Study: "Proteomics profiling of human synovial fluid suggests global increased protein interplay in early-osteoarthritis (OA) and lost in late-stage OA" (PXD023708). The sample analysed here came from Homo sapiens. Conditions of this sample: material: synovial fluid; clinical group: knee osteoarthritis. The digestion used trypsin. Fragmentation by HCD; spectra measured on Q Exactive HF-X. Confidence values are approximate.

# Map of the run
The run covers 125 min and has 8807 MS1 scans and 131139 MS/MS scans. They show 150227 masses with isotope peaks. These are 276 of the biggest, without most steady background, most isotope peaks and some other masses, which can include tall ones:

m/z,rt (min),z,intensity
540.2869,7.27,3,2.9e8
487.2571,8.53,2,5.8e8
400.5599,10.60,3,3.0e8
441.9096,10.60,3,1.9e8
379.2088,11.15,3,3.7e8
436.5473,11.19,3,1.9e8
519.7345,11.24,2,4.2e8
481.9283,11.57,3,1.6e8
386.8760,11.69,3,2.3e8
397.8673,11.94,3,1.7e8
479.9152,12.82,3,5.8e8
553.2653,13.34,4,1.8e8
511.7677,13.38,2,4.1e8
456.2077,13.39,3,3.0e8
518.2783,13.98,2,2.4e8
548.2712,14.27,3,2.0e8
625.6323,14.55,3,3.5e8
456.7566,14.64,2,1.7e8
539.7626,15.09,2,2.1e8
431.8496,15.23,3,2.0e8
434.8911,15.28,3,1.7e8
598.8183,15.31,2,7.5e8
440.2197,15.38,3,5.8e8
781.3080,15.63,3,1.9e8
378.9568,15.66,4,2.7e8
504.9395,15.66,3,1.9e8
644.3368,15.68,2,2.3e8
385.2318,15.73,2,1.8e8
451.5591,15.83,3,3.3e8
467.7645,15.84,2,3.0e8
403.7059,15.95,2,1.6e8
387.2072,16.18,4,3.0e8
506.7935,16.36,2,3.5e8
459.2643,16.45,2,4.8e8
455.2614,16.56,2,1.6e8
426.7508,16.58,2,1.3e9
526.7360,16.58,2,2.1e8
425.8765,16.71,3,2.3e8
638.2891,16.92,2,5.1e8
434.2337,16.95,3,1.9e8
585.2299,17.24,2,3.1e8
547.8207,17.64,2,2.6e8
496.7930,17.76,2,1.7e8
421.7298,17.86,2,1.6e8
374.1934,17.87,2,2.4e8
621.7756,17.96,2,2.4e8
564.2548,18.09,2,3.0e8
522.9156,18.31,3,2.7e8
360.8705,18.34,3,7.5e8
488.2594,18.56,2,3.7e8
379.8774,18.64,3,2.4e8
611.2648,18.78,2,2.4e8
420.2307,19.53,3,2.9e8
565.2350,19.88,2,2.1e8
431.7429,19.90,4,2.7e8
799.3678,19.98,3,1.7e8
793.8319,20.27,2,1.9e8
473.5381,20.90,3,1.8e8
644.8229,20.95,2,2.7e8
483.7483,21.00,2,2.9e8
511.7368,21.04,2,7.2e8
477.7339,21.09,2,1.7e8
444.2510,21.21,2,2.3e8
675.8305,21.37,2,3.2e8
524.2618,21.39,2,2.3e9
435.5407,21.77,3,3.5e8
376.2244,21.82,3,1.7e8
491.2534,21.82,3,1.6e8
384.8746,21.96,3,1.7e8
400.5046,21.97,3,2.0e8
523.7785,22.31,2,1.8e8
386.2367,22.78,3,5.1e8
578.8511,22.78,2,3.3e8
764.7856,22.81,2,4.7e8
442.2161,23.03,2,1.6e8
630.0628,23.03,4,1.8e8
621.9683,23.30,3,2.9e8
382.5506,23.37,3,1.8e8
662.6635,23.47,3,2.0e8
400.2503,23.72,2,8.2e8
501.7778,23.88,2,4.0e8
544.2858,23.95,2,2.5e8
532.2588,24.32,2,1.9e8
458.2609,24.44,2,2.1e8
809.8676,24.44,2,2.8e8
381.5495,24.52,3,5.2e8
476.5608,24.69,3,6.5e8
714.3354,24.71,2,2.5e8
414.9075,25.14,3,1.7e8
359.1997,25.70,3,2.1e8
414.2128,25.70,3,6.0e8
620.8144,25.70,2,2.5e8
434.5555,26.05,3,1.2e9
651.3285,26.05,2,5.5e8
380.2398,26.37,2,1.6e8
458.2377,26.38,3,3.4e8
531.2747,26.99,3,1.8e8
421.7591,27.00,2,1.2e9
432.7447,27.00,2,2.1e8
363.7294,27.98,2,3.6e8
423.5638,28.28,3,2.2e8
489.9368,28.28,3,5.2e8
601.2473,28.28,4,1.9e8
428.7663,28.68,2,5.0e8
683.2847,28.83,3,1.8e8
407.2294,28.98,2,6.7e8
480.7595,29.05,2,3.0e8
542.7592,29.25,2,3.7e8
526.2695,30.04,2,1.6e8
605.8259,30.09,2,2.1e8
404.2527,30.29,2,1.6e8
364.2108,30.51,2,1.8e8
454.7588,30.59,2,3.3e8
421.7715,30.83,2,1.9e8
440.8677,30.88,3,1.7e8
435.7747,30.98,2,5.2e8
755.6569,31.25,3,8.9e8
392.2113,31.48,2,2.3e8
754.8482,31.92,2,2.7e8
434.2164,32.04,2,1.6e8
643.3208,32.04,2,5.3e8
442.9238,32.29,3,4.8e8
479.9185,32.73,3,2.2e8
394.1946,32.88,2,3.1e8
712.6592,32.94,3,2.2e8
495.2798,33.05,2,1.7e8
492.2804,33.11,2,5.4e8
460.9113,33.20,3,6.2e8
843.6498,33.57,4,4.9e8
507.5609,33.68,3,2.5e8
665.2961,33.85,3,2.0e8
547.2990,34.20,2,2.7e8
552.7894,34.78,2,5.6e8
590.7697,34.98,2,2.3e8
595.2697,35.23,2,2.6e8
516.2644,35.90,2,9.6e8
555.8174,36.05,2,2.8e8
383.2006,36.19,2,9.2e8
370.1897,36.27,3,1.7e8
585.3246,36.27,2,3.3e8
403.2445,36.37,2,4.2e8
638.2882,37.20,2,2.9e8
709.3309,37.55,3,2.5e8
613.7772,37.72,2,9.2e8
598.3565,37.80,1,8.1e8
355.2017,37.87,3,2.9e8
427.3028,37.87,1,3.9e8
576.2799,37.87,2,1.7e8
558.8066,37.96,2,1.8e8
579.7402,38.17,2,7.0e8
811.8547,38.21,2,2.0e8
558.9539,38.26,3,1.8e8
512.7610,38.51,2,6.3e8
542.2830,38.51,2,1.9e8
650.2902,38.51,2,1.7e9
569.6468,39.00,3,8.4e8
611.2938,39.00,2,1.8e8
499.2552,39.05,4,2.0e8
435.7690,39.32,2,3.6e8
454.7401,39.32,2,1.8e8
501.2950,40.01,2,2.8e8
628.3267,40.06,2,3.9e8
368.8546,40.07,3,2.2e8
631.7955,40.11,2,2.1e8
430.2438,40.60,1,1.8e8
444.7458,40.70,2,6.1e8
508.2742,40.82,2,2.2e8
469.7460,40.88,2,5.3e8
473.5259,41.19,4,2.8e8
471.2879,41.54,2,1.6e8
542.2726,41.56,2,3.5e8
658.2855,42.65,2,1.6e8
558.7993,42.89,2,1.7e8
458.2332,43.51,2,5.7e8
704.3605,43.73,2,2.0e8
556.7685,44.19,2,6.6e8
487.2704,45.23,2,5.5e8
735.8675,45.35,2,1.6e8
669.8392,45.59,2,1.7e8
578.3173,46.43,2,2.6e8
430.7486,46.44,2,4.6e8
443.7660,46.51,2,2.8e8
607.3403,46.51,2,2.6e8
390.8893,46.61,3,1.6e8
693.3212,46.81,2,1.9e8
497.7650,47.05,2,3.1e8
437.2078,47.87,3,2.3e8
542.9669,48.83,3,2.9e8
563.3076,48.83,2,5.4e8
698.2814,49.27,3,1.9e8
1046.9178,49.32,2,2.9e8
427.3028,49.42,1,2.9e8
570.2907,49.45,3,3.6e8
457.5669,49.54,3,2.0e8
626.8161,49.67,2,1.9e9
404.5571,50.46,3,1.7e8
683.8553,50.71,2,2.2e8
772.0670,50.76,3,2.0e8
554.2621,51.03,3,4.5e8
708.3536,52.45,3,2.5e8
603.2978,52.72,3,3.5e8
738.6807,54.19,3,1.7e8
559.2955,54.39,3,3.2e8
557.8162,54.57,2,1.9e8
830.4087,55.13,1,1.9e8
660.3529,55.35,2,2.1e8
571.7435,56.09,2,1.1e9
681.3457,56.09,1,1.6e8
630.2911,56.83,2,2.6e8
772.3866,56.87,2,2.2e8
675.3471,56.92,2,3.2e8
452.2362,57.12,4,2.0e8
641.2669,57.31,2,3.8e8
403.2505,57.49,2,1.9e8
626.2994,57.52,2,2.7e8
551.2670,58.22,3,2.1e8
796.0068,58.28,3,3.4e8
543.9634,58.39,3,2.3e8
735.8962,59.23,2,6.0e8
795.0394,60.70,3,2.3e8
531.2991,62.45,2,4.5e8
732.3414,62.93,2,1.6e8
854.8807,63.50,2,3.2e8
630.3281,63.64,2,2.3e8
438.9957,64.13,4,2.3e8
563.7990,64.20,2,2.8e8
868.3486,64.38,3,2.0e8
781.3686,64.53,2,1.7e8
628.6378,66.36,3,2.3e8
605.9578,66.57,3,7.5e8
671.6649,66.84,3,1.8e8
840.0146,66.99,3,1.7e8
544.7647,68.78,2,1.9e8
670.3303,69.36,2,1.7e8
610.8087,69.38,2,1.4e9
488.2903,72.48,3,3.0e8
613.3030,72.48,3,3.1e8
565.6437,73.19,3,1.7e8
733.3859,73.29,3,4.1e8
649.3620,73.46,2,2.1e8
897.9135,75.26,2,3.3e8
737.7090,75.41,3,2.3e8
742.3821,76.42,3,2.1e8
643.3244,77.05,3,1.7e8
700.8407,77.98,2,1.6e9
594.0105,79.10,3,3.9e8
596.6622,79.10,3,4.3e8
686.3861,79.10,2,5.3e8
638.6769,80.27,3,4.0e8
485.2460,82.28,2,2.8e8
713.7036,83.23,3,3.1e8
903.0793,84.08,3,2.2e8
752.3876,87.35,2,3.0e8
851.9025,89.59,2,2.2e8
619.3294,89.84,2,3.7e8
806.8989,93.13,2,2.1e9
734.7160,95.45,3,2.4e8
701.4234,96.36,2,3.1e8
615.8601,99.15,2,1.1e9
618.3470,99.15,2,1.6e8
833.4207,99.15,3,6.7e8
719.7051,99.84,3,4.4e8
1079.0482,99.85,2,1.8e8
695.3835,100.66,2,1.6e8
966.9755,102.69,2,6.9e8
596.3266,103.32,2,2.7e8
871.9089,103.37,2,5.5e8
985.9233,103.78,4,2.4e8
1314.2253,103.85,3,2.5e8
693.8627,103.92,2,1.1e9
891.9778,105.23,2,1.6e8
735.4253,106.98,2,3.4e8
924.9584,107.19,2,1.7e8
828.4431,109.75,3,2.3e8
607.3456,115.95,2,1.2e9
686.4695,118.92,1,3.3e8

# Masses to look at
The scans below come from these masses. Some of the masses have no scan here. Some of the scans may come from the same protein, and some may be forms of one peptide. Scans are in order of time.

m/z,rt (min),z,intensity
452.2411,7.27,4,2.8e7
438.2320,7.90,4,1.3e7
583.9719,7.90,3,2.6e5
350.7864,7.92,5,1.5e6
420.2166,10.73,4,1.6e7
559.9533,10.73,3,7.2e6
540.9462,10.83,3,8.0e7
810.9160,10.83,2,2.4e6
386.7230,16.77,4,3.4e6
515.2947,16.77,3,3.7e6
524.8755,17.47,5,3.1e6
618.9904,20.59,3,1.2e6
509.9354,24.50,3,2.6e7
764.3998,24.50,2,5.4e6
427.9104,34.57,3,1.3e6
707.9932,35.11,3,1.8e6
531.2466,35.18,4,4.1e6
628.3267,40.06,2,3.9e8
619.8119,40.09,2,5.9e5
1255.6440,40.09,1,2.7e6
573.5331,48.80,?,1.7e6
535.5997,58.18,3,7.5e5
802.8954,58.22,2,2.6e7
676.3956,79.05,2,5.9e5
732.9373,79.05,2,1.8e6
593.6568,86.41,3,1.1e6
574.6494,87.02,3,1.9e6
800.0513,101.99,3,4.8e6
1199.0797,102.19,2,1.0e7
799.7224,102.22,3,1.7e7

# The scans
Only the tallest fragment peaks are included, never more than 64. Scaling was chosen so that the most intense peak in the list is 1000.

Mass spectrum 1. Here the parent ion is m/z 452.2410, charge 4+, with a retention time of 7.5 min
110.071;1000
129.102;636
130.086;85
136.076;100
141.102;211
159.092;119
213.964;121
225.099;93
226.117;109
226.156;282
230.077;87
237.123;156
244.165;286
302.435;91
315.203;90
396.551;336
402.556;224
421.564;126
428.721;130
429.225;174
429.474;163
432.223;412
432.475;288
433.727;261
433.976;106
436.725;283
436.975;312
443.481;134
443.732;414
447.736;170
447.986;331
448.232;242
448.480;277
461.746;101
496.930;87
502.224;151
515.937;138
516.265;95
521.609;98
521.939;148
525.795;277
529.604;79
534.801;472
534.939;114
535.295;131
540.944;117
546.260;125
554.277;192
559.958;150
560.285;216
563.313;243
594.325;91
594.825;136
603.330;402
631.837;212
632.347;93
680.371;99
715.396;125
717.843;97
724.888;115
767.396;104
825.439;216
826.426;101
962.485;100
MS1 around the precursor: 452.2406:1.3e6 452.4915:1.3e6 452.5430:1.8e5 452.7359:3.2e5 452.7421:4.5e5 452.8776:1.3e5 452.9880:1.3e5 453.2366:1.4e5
Suggested sequence: K[Carbamidomethyl]DNSVHWERPQKPK (confidence 0.15) or KDNSVH[Carbamidomethyl]WERPQKPK (confidence 0.15) or another sequence or form (confidence 0.70)
These differ only in where the modification sits.
Annotation (top candidate): 110.07 H immonium, 129.10 y1-H2O, 534.80 y8²⁺, 603.33 y9²⁺, 447.99 precursor-NH3⁴⁺, 244.17 y2, 226.16 y2-H2O, 525.80 y8-H2O²⁺, 402.56 y9³⁺, 447.74 precursor-H2O⁴⁺, 502.22 b4, 159.09 W immonium, 540.94 y13³⁺, 717.84 b11²⁺, 594.33 y9-H2O²⁺, 130.09 y1-NH3

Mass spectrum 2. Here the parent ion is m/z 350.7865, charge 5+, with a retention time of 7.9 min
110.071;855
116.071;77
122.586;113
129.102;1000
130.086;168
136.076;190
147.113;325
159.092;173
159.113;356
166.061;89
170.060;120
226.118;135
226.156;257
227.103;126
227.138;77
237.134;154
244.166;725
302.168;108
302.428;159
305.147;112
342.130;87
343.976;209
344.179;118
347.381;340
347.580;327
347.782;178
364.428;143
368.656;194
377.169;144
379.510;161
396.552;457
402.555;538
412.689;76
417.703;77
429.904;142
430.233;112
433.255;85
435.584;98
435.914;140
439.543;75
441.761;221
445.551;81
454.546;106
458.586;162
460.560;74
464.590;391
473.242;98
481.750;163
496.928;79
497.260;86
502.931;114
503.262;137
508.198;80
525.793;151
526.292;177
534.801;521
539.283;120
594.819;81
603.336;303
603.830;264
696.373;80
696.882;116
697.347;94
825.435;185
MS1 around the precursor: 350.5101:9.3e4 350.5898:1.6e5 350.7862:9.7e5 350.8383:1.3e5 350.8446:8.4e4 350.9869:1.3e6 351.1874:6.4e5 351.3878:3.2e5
Suggested sequence: KDN[Deamidated]SVHWERPQKPK (confidence 0.95)
Annotation: 129.10 y1-H2O, 110.07 H immonium, 244.17 y2, 402.56 y9³⁺, 534.80 y8²⁺, 464.59 y11³⁺, 347.38 precursor-NH3⁵⁺, 347.58 precursor-NH3⁵⁺ M+1, 147.11 y1, 603.34 y9²⁺, 226.16 y2-H2O, 441.76 y7²⁺, 347.78 precursor-NH3⁵⁺ M+2, 526.29 y8-NH3²⁺, 159.09 W immonium, 130.09 y1-NH3, 237.13 int VH, 525.79 y8-H2O²⁺, 503.26 y12³⁺ M+1, 226.12 b2-H2O, 227.10 b2-NH3, 502.93 y12³⁺, 122.59 y2²⁺, 342.13 b3-NH3, 594.82 y9-NH3²⁺, 227.14 y2-NH3

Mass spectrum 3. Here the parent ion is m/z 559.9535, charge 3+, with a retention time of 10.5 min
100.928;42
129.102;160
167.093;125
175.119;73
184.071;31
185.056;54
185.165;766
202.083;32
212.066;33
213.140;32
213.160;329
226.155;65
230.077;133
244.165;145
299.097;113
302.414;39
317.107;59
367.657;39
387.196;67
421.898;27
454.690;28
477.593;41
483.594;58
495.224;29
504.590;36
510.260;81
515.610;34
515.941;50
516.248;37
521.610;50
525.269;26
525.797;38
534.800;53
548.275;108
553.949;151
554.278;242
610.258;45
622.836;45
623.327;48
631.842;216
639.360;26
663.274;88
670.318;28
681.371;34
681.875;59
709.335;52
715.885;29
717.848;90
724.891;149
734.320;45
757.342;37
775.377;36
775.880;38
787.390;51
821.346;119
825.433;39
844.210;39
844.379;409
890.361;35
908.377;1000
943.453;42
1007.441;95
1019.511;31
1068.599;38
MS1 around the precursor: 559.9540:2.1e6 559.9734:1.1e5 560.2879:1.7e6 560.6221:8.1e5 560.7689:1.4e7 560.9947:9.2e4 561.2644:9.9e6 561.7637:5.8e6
Suggested sequence: DNSVH[Carbamidomethyl]WERPQKPK (confidence 0.40) or another sequence or form (confidence 0.60)
Annotation: 554.28 precursor-NH3³⁺, 631.84 y9²⁺, 129.10 y1-H2O, 553.95 precursor-H2O³⁺, 724.89 y11²⁺, 244.17 y2, 230.08 b2, 299.10 b3-H2O, 717.85 b11²⁺, 226.16 y2-H2O, 317.11 b3, 483.59 y11³⁺, 534.80 y8²⁺, 709.34 b11-NH3²⁺, 521.61 y12³⁺, 623.33 y9-NH3²⁺, 610.26 b5, 622.84 y9-H2O²⁺, 1068.60 y8, 525.80 y8-H2O²⁺, 681.37 y10²⁺, 212.07 b2-H2O, 202.08 a2, 715.89 y11-H2O²⁺

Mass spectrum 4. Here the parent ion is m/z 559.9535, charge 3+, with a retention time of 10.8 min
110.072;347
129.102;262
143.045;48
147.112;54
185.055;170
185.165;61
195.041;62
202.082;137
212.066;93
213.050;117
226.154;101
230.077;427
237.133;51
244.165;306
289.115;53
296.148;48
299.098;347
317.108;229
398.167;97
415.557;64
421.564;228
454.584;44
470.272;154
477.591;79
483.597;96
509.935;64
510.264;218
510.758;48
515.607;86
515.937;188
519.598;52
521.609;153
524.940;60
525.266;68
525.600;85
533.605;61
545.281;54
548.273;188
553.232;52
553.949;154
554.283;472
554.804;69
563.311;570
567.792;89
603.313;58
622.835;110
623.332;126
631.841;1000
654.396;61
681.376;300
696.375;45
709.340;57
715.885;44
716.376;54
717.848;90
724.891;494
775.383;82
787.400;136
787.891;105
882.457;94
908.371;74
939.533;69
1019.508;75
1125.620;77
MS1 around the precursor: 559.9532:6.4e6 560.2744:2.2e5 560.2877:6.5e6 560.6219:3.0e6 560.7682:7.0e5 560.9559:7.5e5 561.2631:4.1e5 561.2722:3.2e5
Suggested sequence: DNSVHWERPQK[Carbamidomethyl]PK (confidence 0.70) or another sequence or form (confidence 0.30)
Annotation: 631.84 y9²⁺, 563.31 y8²⁺, 724.89 y11²⁺, 554.28 precursor-NH3³⁺, 230.08 b2, 110.07 H immonium, 299.10 b3-H2O, 244.17 y2, 681.38 y10²⁺, 129.10 y1-H2O, 317.11 b3, 470.27 y7²⁺, 553.95 precursor-H2O³⁺, 521.61 y12³⁺, 202.08 a2, 623.33 y9-NH3²⁺, 213.05 b2-NH3, 622.84 y9-H2O²⁺, 226.15 y2-H2O, 398.17 b4-H2O, 483.60 y11³⁺, 212.07 b2-H2O, 717.85 b11²⁺, 1125.62 y8, 554.80 y8-NH3²⁺, 939.53 y7, 654.40 y5, 709.34 b11-NH3²⁺, 147.11 y1, 716.38 y11-NH3²⁺, 289.12 a3, 553.23 b5, 237.13 int VH, 715.89 y11-H2O²⁺, 454.58 y10³⁺

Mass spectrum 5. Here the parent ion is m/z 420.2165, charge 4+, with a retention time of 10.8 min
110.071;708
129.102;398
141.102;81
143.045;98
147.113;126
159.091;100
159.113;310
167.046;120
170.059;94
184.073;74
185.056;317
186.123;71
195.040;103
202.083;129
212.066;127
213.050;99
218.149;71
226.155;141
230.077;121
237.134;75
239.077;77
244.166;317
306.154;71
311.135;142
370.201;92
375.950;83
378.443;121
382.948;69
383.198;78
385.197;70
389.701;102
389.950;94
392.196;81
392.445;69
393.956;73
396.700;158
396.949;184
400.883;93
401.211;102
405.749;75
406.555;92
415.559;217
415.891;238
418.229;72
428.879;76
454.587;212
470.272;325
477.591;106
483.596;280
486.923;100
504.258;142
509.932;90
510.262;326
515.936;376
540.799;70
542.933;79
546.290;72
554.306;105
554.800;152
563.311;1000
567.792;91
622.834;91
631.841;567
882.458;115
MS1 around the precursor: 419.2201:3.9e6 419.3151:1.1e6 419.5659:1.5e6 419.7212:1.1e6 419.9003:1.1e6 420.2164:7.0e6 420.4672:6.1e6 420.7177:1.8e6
Suggested sequence: DNSVHWERPQK[Carbamidomethyl]PK (confidence 0.70) or another sequence or form (confidence 0.30)
Annotation: 563.31 y8²⁺, 110.07 H immonium, 631.84 y9²⁺, 129.10 y1-H2O, 470.27 y7²⁺, 244.17 y2, 483.60 y11³⁺, 454.59 y10³⁺, 554.80 y8-NH3²⁺, 226.16 y2-H2O, 202.08 a2, 212.07 b2-H2O, 147.11 y1, 230.08 b2, 554.31 y8-H2O²⁺, 159.09 W immonium, 213.05 b2-NH3, 622.83 y9-H2O²⁺, 237.13 int VH, 405.75 y6²⁺

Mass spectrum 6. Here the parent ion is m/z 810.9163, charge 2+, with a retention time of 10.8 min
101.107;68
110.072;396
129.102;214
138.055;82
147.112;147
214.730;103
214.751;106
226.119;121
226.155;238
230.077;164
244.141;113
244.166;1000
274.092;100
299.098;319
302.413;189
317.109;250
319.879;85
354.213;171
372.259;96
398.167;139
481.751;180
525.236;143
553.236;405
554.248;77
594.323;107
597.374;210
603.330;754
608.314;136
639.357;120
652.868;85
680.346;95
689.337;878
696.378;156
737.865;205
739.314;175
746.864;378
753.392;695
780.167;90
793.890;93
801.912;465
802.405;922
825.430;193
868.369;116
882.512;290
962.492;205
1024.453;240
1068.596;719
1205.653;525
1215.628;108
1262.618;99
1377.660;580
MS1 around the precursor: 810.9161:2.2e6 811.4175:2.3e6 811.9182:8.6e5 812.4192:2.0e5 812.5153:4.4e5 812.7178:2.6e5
Relative to scan 2, the neutral mass is about 129.08 Da lighter. Recurring here: that scan's y1, y2 and y9²⁺.
Suggested sequence: DNSVHWERPQKPK (confidence 0.99)
Annotation: 244.17 y2, 802.41 precursor-NH3²⁺, 689.34 b11²⁺, 603.33 y9²⁺, 1068.60 y8, 753.39 y12²⁺, 1377.66 b11, 1205.65 y9, 801.91 precursor-H2O²⁺, 553.24 b5, 110.07 H immonium, 299.10 b3-H2O, 882.51 y7, 317.11 b3, 1024.45 b8, 226.16 y2-H2O, 129.10 y1-H2O, 597.37 y5, 737.87 b12²⁺, 739.31 b6, 354.21 int PQK, 230.08 b2, 696.38 y11²⁺, 147.11 y1, 398.17 b4-H2O, 226.12 int PQ, 868.37 b7, 594.32 y9-H2O²⁺, 372.26 y3, 652.87 y10²⁺, 101.11 K immonium

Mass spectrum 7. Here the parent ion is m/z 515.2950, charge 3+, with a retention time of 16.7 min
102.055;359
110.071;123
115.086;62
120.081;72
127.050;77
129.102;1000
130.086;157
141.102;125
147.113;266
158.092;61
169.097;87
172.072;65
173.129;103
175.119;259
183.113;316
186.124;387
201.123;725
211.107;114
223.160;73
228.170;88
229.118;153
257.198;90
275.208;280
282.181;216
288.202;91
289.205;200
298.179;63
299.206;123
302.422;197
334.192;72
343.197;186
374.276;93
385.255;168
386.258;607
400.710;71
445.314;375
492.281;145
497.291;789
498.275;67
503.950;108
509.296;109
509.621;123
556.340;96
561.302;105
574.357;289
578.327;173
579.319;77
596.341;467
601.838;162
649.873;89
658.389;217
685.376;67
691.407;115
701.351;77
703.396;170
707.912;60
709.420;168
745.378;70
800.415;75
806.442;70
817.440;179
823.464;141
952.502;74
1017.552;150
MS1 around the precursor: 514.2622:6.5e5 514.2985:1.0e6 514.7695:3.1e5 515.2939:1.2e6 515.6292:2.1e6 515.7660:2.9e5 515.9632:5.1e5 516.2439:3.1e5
Suggested sequence: EVLK[Carbamidomethyl]SLNEEAVKK (confidence 0.90)
Annotation: 129.10 y1-H2O, 201.12 a2, 596.34 b5-H2O, 445.31 y4, 102.06 a1, 574.36 y5, 275.21 y2, 147.11 y1, 658.39 y11²⁺, 343.20 y6-H2O²⁺, 817.44 y7, 703.40 y6, 709.42 b6-H2O, 601.84 y10²⁺, 130.09 y1-NH3, 229.12 b2, 1017.55 y9, 823.46 b7-H2O, 509.62 precursor-NH3³⁺, 299.21 int LK[Carbamidomethyl], 211.11 b2-H2O, 509.30 precursor-H2O³⁺, 556.34 y5-H2O, 374.28 y3, 257.20 y2-H2O, 649.87 y11-NH3²⁺, 228.17 int VK, 800.42 y7-NH3, 952.50 b8-H2O, 223.16 y4²⁺, 400.71 y7-NH3²⁺, 685.38 y6-H2O, 707.91 y12²⁺

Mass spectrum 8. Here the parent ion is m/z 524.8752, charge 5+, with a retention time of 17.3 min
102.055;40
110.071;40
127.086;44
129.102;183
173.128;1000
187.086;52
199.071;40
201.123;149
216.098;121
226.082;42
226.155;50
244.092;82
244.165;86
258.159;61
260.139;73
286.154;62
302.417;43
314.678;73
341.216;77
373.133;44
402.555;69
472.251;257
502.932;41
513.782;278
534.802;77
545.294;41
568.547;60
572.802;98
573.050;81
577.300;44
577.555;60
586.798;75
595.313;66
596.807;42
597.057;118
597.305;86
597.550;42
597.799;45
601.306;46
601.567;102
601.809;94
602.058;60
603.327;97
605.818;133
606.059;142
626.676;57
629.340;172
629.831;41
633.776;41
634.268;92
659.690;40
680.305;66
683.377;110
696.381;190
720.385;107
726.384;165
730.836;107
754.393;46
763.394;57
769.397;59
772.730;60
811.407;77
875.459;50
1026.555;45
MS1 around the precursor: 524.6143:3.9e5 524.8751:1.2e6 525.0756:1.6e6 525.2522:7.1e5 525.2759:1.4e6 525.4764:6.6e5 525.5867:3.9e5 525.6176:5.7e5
Relative to scan 2, this peptide measures about 870.44 Da heavier. Shared peaks include that scan's y2, y8²⁺, y9²⁺, y9³⁺ and y12³⁺.
Suggested sequence: SLNEEAVKKDN[Deamidated]SVHWERPQKPK (confidence 0.98)
Annotation: 173.13 a2, 696.38 y11²⁺, 129.10 y1-H2O, 726.38 y18³⁺, 201.12 b2, 683.38 y17³⁺, 603.33 y9²⁺, 244.17 y2, 811.41 y13²⁺, 534.80 y8²⁺, 402.56 y9³⁺, 769.40 y19³⁺, 626.68 y15³⁺, 875.46 y14²⁺, 226.16 y2-H2O, 373.13 int NEE, 502.93 y12³⁺, 659.69 y16³⁺, 110.07 H immonium, 102.06 E immonium

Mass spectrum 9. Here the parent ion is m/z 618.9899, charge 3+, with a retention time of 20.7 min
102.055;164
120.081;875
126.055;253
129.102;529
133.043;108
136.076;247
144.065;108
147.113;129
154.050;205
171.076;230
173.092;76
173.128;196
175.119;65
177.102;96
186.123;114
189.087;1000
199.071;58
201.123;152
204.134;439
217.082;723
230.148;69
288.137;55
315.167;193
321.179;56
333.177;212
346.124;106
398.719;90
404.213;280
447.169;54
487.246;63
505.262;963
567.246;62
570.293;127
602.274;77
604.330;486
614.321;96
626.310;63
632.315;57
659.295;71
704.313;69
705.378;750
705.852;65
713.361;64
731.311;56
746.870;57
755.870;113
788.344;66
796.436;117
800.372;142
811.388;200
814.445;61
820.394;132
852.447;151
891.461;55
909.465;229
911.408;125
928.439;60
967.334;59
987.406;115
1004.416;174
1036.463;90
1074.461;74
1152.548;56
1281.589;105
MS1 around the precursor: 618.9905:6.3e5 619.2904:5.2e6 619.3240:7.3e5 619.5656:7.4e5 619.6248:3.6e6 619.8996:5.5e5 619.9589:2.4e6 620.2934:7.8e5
Suggested sequence: TGK[Carbamidomethyl]AAQVTIQSSGTFSSK (confidence 0.35) or another sequence or form (confidence 0.65)
Annotation: 120.08 F immonium, 129.10 y1-H2O, 800.37 y8, 147.11 y1, 911.41 y9-NH3, 796.44 b8-H2O, 614.32 b6, 398.72 b8-H2O²⁺, 626.31 y6, 814.45 b8, 928.44 y9, 321.18 y3

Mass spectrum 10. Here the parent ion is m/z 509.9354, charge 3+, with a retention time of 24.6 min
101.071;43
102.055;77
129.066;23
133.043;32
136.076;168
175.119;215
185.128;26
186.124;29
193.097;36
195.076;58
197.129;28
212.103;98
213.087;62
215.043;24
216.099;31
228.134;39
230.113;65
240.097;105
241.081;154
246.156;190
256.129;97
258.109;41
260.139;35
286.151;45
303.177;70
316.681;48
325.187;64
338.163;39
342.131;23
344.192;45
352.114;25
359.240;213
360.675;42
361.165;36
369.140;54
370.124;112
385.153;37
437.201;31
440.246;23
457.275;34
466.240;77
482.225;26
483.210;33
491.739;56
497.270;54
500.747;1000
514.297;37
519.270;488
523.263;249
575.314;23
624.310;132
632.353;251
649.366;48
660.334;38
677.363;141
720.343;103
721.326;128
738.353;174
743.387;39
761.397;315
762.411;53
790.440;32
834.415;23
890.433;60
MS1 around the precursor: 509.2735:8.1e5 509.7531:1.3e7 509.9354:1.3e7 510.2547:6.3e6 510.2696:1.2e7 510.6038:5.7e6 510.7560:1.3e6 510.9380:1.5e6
Suggested sequence: SK[Carbamidomethyl]AIGYLNTGYQR (confidence 0.40) or [Carbamidomethyl]-SKAIGYLNTGYQR (confidence 0.35) or another sequence or form (confidence 0.25)
These differ only in where the modification sits.
Annotation (top candidate): 523.26 y4, 175.12 y1, 738.35 y6, 136.08 Y immonium, 677.36 b6, 624.31 y5, 721.33 y6-NH3, 720.34 y6-H2O, 256.13 b2-NH3, 466.24 y3, 303.18 y2, 497.27 b5-NH3, 649.37 a6, 286.15 y2-NH3, 344.19 b3, 101.07 Q immonium, 360.68 y6-H2O²⁺, 660.33 b6-NH3, 514.30 b5, 361.17 y6-NH3²⁺, 457.28 b4, 790.44 b7, 440.25 b4-NH3, 834.42 y7-NH3

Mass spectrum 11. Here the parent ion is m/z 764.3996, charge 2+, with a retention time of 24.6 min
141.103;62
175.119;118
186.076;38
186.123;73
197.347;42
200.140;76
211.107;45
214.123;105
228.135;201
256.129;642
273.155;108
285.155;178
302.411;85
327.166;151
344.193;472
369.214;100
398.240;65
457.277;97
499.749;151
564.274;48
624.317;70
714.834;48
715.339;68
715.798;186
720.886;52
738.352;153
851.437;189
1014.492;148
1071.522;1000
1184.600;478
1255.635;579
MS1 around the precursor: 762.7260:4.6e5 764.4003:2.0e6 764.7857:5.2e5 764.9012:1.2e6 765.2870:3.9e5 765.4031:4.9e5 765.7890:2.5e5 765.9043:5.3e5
Suggested sequence: SK[Carbamidomethyl]AIGYLNTGYQR (confidence 0.65) or [Carbamidomethyl]-SKAIGYLNTGYQR (confidence 0.10) or another sequence or form (confidence 0.25)
These differ only in where the modification sits.
Annotation (top candidate): 1071.52 y9, 256.13 b2-NH3, 1255.64 y11, 1184.60 y10, 344.19 b3, 228.14 int LN, 851.44 y7, 738.35 y6, 327.17 b3-NH3, 1014.49 y8, 175.12 y1, 273.16 b2, 457.28 b4, 200.14 int LN-CO, 720.89 y12²⁺

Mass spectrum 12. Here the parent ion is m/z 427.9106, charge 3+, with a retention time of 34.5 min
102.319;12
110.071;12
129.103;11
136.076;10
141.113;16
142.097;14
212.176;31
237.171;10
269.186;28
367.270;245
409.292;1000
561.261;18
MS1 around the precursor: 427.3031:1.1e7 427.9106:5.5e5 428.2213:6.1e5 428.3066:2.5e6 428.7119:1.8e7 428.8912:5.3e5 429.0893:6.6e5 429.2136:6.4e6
Suggested sequence: no reliable match

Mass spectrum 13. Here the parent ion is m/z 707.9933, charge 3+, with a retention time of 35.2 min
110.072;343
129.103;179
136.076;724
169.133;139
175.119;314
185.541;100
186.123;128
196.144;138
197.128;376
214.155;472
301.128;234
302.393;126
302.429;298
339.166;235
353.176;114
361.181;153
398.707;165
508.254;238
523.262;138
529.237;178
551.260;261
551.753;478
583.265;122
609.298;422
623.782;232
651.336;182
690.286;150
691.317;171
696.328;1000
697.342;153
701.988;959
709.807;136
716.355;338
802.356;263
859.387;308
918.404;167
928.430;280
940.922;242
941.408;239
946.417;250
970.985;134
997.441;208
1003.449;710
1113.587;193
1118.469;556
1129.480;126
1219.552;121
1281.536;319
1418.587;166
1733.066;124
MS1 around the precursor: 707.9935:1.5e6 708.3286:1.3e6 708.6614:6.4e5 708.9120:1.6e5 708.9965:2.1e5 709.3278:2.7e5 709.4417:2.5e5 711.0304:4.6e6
Suggested sequence: QLNYK[Carbamidomethyl]HYDGSYSTFGER (confidence 0.85) or another sequence or form (confidence 0.15)
Annotation: 696.33 y6, 701.99 precursor-H2O³⁺, 136.08 Y immonium, 1003.45 y9, 1118.47 y10, 551.75 b8-NH3²⁺, 214.16 a2, 609.30 y5, 110.07 H immonium, 1281.54 y11, 175.12 y1, 859.39 y7, 928.43 y8-H2O, 802.36 y13²⁺, 551.26 b8-H2O²⁺, 946.42 y8, 940.92 y15²⁺, 508.25 y4, 339.17 b3-NH3, 301.13 int HY, 623.78 b10-NH3²⁺, 997.44 y16²⁺, 1418.59 y12, 361.18 y3, 709.81 y12²⁺

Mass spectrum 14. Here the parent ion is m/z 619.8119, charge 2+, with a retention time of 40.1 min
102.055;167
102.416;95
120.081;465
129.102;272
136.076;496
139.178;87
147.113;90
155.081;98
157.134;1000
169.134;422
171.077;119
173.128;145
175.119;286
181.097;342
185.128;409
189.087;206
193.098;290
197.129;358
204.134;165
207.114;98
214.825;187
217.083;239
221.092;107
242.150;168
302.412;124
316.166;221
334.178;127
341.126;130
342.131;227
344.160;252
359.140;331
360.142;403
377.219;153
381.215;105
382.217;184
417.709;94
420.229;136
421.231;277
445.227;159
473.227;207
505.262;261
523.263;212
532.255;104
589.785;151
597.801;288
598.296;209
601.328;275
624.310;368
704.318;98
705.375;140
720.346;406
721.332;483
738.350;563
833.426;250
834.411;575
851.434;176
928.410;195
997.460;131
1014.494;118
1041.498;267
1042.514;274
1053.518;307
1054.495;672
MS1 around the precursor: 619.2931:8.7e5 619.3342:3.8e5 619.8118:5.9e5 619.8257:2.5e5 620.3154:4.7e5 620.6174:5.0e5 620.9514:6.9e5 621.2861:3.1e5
Suggested sequence: no confident match

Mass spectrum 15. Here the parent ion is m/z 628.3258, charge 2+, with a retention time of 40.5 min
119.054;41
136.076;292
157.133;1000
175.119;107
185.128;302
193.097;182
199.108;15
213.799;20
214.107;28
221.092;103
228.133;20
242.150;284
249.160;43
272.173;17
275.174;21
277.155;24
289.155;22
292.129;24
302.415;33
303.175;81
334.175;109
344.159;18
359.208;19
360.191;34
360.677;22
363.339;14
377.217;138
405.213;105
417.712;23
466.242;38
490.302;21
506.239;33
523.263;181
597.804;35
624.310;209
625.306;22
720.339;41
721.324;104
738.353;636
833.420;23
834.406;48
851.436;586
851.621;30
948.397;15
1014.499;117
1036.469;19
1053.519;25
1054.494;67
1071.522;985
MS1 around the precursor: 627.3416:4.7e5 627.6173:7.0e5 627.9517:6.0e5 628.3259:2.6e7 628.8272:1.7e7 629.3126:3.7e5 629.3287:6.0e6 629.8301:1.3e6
Suggested sequence: AIGYLNTGYQR (confidence 0.99)
Annotation: 157.13 a2, 1071.52 y9, 738.35 y6, 851.44 y7, 185.13 b2, 136.08 Y immonium, 242.15 b3, 624.31 y5, 193.10 int GY-CO, 523.26 y4, 377.22 a4, 1014.50 y8, 334.18 int IGY, 175.12 y1, 405.21 b4, 721.32 y6-NH3, 221.09 int GY, 303.18 y2, 1054.49 y9-NH3, 834.41 y7-NH3, 249.16 int YL-CO, 720.34 y6-H2O, 466.24 y3, 506.24 y4-NH3, 1053.52 y9-H2O, 277.16 int YL, 292.13 int YQ, 417.71 y7-NH3²⁺, 833.42 y7-H2O, 360.68 y6-H2O²⁺, 228.13 int LN

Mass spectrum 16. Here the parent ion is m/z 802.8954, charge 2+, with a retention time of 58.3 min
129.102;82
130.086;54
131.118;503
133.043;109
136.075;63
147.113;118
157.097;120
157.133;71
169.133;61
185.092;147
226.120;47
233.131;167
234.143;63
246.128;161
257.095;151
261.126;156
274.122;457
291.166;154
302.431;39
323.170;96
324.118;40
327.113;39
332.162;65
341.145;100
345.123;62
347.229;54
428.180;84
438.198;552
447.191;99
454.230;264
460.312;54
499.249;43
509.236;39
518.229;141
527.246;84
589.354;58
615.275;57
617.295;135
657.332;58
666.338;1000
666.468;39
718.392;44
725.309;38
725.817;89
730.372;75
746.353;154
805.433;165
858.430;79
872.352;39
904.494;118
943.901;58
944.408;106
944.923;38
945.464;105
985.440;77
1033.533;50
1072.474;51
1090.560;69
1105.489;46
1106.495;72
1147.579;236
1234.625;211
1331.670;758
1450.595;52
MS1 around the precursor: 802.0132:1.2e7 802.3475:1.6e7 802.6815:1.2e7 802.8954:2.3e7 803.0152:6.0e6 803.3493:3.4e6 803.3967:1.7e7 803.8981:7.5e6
Suggested sequence: LC[Carbamidomethyl]PSGGEVSEELSLK (confidence 0.99)
Annotation: 666.34 y13²⁺, 1331.67 y13, 274.12 b2, 1147.58 y11, 1234.63 y12, 805.43 y7, 246.13 a2, 746.35 y14²⁺, 185.09 int PS, 157.10 int PS-CO, 904.49 y8, 147.11 y1, 133.04 C(cam) immonium, 428.18 int PSGGE, 527.25 int PSGGEV, 129.10 y1-H2O, 1090.56 y10, 345.12 int C[Carbamidomethyl]PS, 657.33 y13-H2O²⁺, 589.35 y5, 460.31 y4, 130.09 y1-NH3, 347.23 y3, 1033.53 y9, 718.39 y6, 327.11 int C[Carbamidomethyl]PS-H2O

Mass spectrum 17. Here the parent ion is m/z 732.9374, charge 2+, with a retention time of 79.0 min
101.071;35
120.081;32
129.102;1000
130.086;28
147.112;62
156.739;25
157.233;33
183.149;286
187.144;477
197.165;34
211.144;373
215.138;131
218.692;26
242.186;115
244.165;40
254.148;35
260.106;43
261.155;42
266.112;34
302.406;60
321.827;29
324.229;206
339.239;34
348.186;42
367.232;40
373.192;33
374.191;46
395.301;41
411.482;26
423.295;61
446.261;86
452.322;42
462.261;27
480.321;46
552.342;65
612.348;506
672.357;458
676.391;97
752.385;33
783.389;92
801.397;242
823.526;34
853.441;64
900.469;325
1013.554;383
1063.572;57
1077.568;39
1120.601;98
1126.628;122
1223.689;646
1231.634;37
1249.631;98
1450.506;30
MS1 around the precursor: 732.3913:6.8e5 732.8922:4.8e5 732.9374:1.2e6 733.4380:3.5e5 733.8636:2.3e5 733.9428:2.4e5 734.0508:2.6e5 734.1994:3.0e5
Suggested sequence: IKPLLVEPEGLEK (confidence 0.99)
Annotation: 129.10 y1-H2O, 1223.69 y11, 612.35 y11²⁺, 672.36 y6, 1013.55 y9, 211.14 int PL, 900.47 y8, 183.15 int PL-CO, 801.40 y7, 324.23 b6-NH3²⁺, 1126.63 y10, 242.19 b2, 676.39 y12²⁺, 783.39 y7-H2O, 446.26 y4, 552.34 int PLLVE, 147.11 y1, 423.30 int PLLV, 452.32 b4, 339.24 b3, 130.09 y1-NH3

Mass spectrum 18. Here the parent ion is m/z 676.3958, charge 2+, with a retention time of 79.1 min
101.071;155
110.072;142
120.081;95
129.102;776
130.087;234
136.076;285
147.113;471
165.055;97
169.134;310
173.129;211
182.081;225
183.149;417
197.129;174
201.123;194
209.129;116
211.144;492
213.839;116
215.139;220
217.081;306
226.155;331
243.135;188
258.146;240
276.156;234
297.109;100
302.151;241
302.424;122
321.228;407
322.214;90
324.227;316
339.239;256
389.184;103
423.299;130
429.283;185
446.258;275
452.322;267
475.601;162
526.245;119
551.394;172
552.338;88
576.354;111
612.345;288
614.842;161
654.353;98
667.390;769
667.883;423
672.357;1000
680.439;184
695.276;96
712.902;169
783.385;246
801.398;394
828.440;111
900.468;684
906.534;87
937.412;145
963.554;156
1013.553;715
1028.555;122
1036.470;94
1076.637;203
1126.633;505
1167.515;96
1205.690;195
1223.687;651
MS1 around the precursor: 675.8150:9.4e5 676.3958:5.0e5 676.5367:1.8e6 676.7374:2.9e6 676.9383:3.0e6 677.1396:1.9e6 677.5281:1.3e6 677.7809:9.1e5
Relative to scan 17, the neutral mass is about 113.08 Da lighter. The two peak together, so the shorter may have broken off the longer in the ion source. Recurring here: scan 17's y4, y6, y7, y8, y9, y10, y11 and y11²⁺. Moved by the same mass: that scan's b3 to 226.16 (b2 here), b4 to 339.24 (b3 here).
Suggested sequence: KPLLVEPEGLEK (confidence 0.99)
Annotation: 672.36 y6, 129.10 y1-H2O, 667.39 precursor-H2O²⁺, 1013.55 y9, 900.47 y8, 1223.69 y11, 1126.63 y10, 211.14 int PL, 147.11 y1, 667.88 precursor-NH3²⁺, 183.15 int PL-CO, 321.23 b3-H2O, 801.40 y7, 226.16 b2, 324.23 int PLL, 612.35 y11²⁺, 446.26 y4, 452.32 b4, 339.24 b3, 783.39 y7-H2O, 258.15 y2-H2O, 130.09 y1-NH3, 276.16 y2, 215.14 int LE-CO, 1076.64 b10, 1205.69 b11, 243.14 int LE, 680.44 b6, 551.39 b5, 963.55 b9, 423.30 int PLLV, 209.13 b2-NH3, 654.35 y6-H2O, 322.21 b3-NH3, 552.34 int PLLVE, 906.53 b8

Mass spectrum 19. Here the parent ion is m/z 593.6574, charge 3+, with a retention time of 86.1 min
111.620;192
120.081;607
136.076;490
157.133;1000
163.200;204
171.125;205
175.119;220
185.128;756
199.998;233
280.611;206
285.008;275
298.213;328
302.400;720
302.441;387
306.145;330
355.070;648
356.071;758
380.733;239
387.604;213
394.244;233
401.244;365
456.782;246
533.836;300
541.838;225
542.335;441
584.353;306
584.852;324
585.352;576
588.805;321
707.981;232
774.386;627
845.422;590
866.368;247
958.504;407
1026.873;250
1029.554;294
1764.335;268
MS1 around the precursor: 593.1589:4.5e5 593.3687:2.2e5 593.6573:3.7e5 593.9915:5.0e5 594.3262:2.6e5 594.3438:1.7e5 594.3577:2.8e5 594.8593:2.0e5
Suggested sequence: ALLAYAFALAGNQDK[Carbamidomethyl]R (confidence 0.70) or ALLAYAFALAGNQD[Carbamidomethyl]KR (confidence 0.05) or another sequence or form (confidence 0.25)
These differ only in where the modification sits.
Annotation (top candidate): 157.13 a2, 185.13 b2, 774.39 y6, 120.08 F immonium, 845.42 y7, 136.08 Y immonium, 958.50 y8, 306.15 int AYA, 298.21 b3, 588.81 y10²⁺, 175.12 y1

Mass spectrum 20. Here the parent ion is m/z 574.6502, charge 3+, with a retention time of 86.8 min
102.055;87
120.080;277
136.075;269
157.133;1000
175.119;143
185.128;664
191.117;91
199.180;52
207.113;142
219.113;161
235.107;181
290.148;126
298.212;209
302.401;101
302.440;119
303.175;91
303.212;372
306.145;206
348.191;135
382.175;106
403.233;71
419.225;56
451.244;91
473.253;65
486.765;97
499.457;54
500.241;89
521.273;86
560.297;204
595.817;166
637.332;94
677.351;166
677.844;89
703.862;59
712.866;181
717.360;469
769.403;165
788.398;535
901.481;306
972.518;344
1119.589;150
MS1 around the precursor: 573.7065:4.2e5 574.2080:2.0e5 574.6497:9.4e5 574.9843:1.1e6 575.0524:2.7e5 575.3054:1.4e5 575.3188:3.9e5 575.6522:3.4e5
Suggested sequence: ALLAYAFALAGNQDKR (confidence 0.99)
Annotation: 157.13 a2, 185.13 b2, 788.40 y7, 717.36 y6, 303.21 y2, 972.52 y9, 901.48 y8, 120.08 F immonium, 136.08 Y immonium, 298.21 b3, 306.15 int AYA, 560.30 y10²⁺, 712.87 y13²⁺, 235.11 int AY, 677.35 y12²⁺, 595.82 y11²⁺, 769.40 y14²⁺, 219.11 int AF, 1119.59 y10, 175.12 y1, 207.11 int AY-CO, 348.19 int LAY, 290.15 int AFA, 382.18 int YAF, 486.77 y9²⁺, 191.12 int AF-CO, 451.24 y8²⁺, 403.23 int AFAL, 703.86 y13-H2O²⁺, 419.23 int LAYA

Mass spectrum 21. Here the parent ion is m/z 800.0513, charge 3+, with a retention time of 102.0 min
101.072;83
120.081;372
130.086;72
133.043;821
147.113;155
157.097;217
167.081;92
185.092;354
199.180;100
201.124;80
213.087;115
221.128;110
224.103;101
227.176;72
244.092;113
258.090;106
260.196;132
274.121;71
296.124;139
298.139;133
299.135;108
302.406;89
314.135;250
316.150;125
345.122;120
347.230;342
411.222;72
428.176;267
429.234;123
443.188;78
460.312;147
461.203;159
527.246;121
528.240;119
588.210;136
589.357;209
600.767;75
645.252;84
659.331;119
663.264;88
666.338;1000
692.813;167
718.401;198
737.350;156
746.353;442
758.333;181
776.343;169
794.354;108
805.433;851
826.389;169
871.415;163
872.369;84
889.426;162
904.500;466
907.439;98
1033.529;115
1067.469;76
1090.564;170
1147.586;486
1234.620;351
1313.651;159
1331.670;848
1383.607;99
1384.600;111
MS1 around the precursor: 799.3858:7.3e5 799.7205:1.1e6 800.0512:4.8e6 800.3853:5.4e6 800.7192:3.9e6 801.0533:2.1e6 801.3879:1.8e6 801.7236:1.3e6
Against scan 16, this peptide measures about 793.36 Da heavier. The peaks in common include scan 16's y8, y9, y10, y11, y12, y13, y13²⁺ and y14²⁺. Shifted by that mass: that scan's b2 to 1067.47 (b9 here).
Suggested sequence: ETTFN[Deamidated]SLLC[Carbamidomethyl]PSGGEVSEELSLK (confidence 0.95)
Annotation: 666.34 y13²⁺, 805.43 y7, 1331.67 y13, 133.04 C(cam) immonium, 1147.59 y11, 904.50 y8, 746.35 y14²⁺, 120.08 F immonium, 185.09 int PS, 1234.62 y12, 347.23 y3, 428.18 int PSGGE, 314.14 b3-H2O, 157.10 int PS-CO, 589.36 y5, 718.40 y6, 1090.56 y10, 776.34 b7-H2O, 889.43 b8-H2O, 1313.65 y13-H2O, 461.20 b4-H2O, 737.35 y14-H2O²⁺, 147.11 y1, 460.31 y4, 298.14 int N[Deamidated]SL-H2O, 260.20 y2, 316.15 int N[Deamidated]SL, 429.23 int N[Deamidated]SLL, 527.25 int PSGGEV, 345.12 int C[Carbamidomethyl]PS, 213.09 b2-H2O, 1033.53 y9, 244.09 int GGE, 794.35 b7, 299.14 int PSGG, 258.09 int C[Carbamidomethyl]P, 199.18 int LL-CO, 907.44 b8, 167.08 int PS-H2O, 663.26 b6-H2O, 201.12 int SL, 1067.47 b9, 227.18 int LL, 130.09 y1-NH3, 274.12 int LC[Carbamidomethyl]

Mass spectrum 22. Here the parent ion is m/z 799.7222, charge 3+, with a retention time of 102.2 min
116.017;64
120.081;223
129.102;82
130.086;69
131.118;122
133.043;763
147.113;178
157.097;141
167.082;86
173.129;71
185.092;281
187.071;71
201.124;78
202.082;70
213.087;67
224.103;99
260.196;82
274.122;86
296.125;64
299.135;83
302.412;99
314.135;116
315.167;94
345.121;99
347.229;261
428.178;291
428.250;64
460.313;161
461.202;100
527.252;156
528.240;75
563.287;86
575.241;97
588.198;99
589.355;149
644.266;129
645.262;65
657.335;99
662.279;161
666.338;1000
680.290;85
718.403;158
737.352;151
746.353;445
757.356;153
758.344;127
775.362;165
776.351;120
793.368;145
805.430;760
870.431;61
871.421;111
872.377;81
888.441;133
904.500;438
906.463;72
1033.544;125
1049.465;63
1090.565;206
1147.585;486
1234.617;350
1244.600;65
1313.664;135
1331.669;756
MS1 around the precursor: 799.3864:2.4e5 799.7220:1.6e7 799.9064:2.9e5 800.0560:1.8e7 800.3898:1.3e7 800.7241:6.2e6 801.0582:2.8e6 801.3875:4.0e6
Against scan 21, this peptide measures about 0.99 Da lighter. Recurring here: that scan's y8, y9, y10, y11, y12, y13, y13²⁺ and y14²⁺. Moved by the same mass: scan 21's b7 to 793.37, b8 to 906.46.
Suggested sequence: ETTFNSLLC[Carbamidomethyl]PSGGEVSEELSLK (confidence 0.99)
Annotation: 666.34 y13²⁺, 133.04 C(cam) immonium, 805.43 y7, 1331.67 y13, 1147.59 y11, 746.35 y14²⁺, 904.50 y8, 1234.62 y12, 428.18 int PSGGE, 185.09 int PS, 347.23 y3, 120.08 F immonium, 1090.57 y10, 147.11 y1, 775.36 b7-H2O, 460.31 y4, 662.28 b6-H2O, 718.40 y6, 737.35 y14-H2O²⁺, 589.36 y5, 793.37 b7, 157.10 int PS-CO, 1313.66 y13-H2O, 888.44 b8-H2O, 1033.54 y9, 776.35 b7-NH3, 314.14 b3-H2O, 461.20 b4-H2O, 657.34 y13-H2O²⁺, 345.12 int C[Carbamidomethyl]PS, 575.24 b5-H2O, 315.17 int NSL, 167.08 int PS-H2O, 274.12 int LC[Carbamidomethyl], 680.29 b6, 299.14 int PSGG, 129.10 y1-H2O, 260.20 y2, 201.12 int SL, 906.46 b8, 187.07 int GE, 173.13 int SL-CO, 202.08 int NS, 130.09 y1-NH3, 213.09 b2-H2O, 428.25 int NSLL, 1049.47 b9-NH3

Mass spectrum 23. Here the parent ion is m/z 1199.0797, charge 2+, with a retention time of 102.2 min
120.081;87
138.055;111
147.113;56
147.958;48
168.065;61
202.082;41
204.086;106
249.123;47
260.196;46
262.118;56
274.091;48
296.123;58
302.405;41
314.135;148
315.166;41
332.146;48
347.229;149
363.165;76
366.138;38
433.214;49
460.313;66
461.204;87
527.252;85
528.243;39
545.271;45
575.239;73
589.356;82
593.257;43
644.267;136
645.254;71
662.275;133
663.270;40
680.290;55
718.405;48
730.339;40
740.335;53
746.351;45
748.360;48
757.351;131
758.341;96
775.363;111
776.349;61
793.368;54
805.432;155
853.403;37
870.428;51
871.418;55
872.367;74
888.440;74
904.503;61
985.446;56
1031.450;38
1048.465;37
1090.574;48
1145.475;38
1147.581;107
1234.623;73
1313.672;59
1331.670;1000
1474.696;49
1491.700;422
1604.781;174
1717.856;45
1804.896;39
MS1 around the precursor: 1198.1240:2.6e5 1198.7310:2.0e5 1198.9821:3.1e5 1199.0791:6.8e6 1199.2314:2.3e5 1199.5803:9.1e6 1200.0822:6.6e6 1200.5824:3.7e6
Same neutral mass as scan 22, at another charge and at about the same time. Shared peaks include that scan's y6, y7, y8, y10, y11, y12, y13 and y14²⁺.
Suggested sequence: ETTFNSLLC[Carbamidomethyl]PSGGEVSEELSLK (confidence 0.99)
Annotation: 1331.67 y13, 1491.70 y14, 1604.78 y15, 805.43 y7, 347.23 y3, 314.14 b3-H2O, 662.28 b6-H2O, 775.36 b7-H2O, 1147.58 y11, 120.08 F immonium, 461.20 b4-H2O, 589.36 y5, 363.17 int TFN, 888.44 b8-H2O, 1234.62 y12, 575.24 b5-H2O, 460.31 y4, 776.35 b7-NH3, 904.50 y8, 1313.67 y13-H2O, 147.11 y1, 262.12 int FN, 680.29 b6, 793.37 b7, 1474.70 y14-NH3, 718.41 y6, 332.15 b3, 1090.57 y10, 249.12 int TF, 260.20 y2, 1717.86 y16, 746.35 y14²⁺, 593.26 b5, 315.17 int NSL, 202.08 int NS, 663.27 b6-NH3, 1804.90 y17, 1048.47 b9-H2O

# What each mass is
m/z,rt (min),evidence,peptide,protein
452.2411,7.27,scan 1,K[Carbamidomethyl]DNSVHWERPQKPK (only a guess),"A2M, if the peptide is right"
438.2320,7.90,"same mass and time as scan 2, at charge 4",KDN[Deamidated]SVHWERPQKPK,A2M
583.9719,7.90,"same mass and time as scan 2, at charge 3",KDN[Deamidated]SVHWERPQKPK,A2M
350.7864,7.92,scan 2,KDN[Deamidated]SVHWERPQKPK,A2M
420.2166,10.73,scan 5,DNSVHWERPQK[Carbamidomethyl]PK (uncertain),"A2M, if the peptide is right"
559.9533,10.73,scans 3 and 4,DNSVHWERPQK[Carbamidomethyl]PK (uncertain),"A2M, if the peptide is right"
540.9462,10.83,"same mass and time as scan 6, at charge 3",DNSVHWERPQKPK,A2M
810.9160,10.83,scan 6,DNSVHWERPQKPK,A2M
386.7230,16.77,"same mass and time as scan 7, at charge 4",EVLK[Carbamidomethyl]SLNEEAVKK,A2M
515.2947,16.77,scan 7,EVLK[Carbamidomethyl]SLNEEAVKK,A2M
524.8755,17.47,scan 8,SLNEEAVKKDN[Deamidated]SVHWERPQKPK,A2M
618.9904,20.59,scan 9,TGK[Carbamidomethyl]AAQVTIQSSGTFSSK (only a guess),"A2M, if the peptide is right"
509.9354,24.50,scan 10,SK[Carbamidomethyl]AIGYLNTGYQR (only a guess),"A2M, if the peptide is right"
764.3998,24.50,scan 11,SK[Carbamidomethyl]AIGYLNTGYQR (uncertain),"A2M, if the peptide is right"
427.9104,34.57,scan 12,unassigned,-
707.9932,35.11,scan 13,QLNYK[Carbamidomethyl]HYDGSYSTFGER,A2M
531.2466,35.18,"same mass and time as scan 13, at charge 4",QLNYK[Carbamidomethyl]HYDGSYSTFGER,A2M
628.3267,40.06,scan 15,AIGYLNTGYQR,A2M
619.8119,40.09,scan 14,unassigned,-
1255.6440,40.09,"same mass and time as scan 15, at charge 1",AIGYLNTGYQR,A2M
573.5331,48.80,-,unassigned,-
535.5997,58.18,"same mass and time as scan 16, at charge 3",LC[Carbamidomethyl]PSGGEVSEELSLK,A2M
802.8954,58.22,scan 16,LC[Carbamidomethyl]PSGGEVSEELSLK,A2M
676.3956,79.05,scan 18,KPLLVEPEGLEK,A2M
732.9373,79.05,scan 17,IKPLLVEPEGLEK,A2M
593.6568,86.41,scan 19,ALLAYAFALAGNQDK[Carbamidomethyl]R (uncertain),"A2M, if the peptide is right"
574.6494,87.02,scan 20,ALLAYAFALAGNQDKR,A2M
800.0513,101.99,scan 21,ETTFN[Deamidated]SLLC[Carbamidomethyl]PSGGEVSEELSLK,A2M
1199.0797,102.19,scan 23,ETTFNSLLC[Carbamidomethyl]PSGGEVSEELSLK,A2M
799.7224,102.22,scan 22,ETTFNSLLC[Carbamidomethyl]PSGGEVSEELSLK,A2M

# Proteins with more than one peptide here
- Scans 2, 6, 7, 8, 13, 15, 16, 17, 18, 20, 21, 22 and 23: 11 peptides of Alpha-2-macroglobulin (A2M, P01023). These scans cover residues 900-934, 1004-1031, 1148-1163 and 1165-1190 of its 1474 residues. Scans 1, 3, 4, 5, 9, 10, 11 and 19 may belong here too.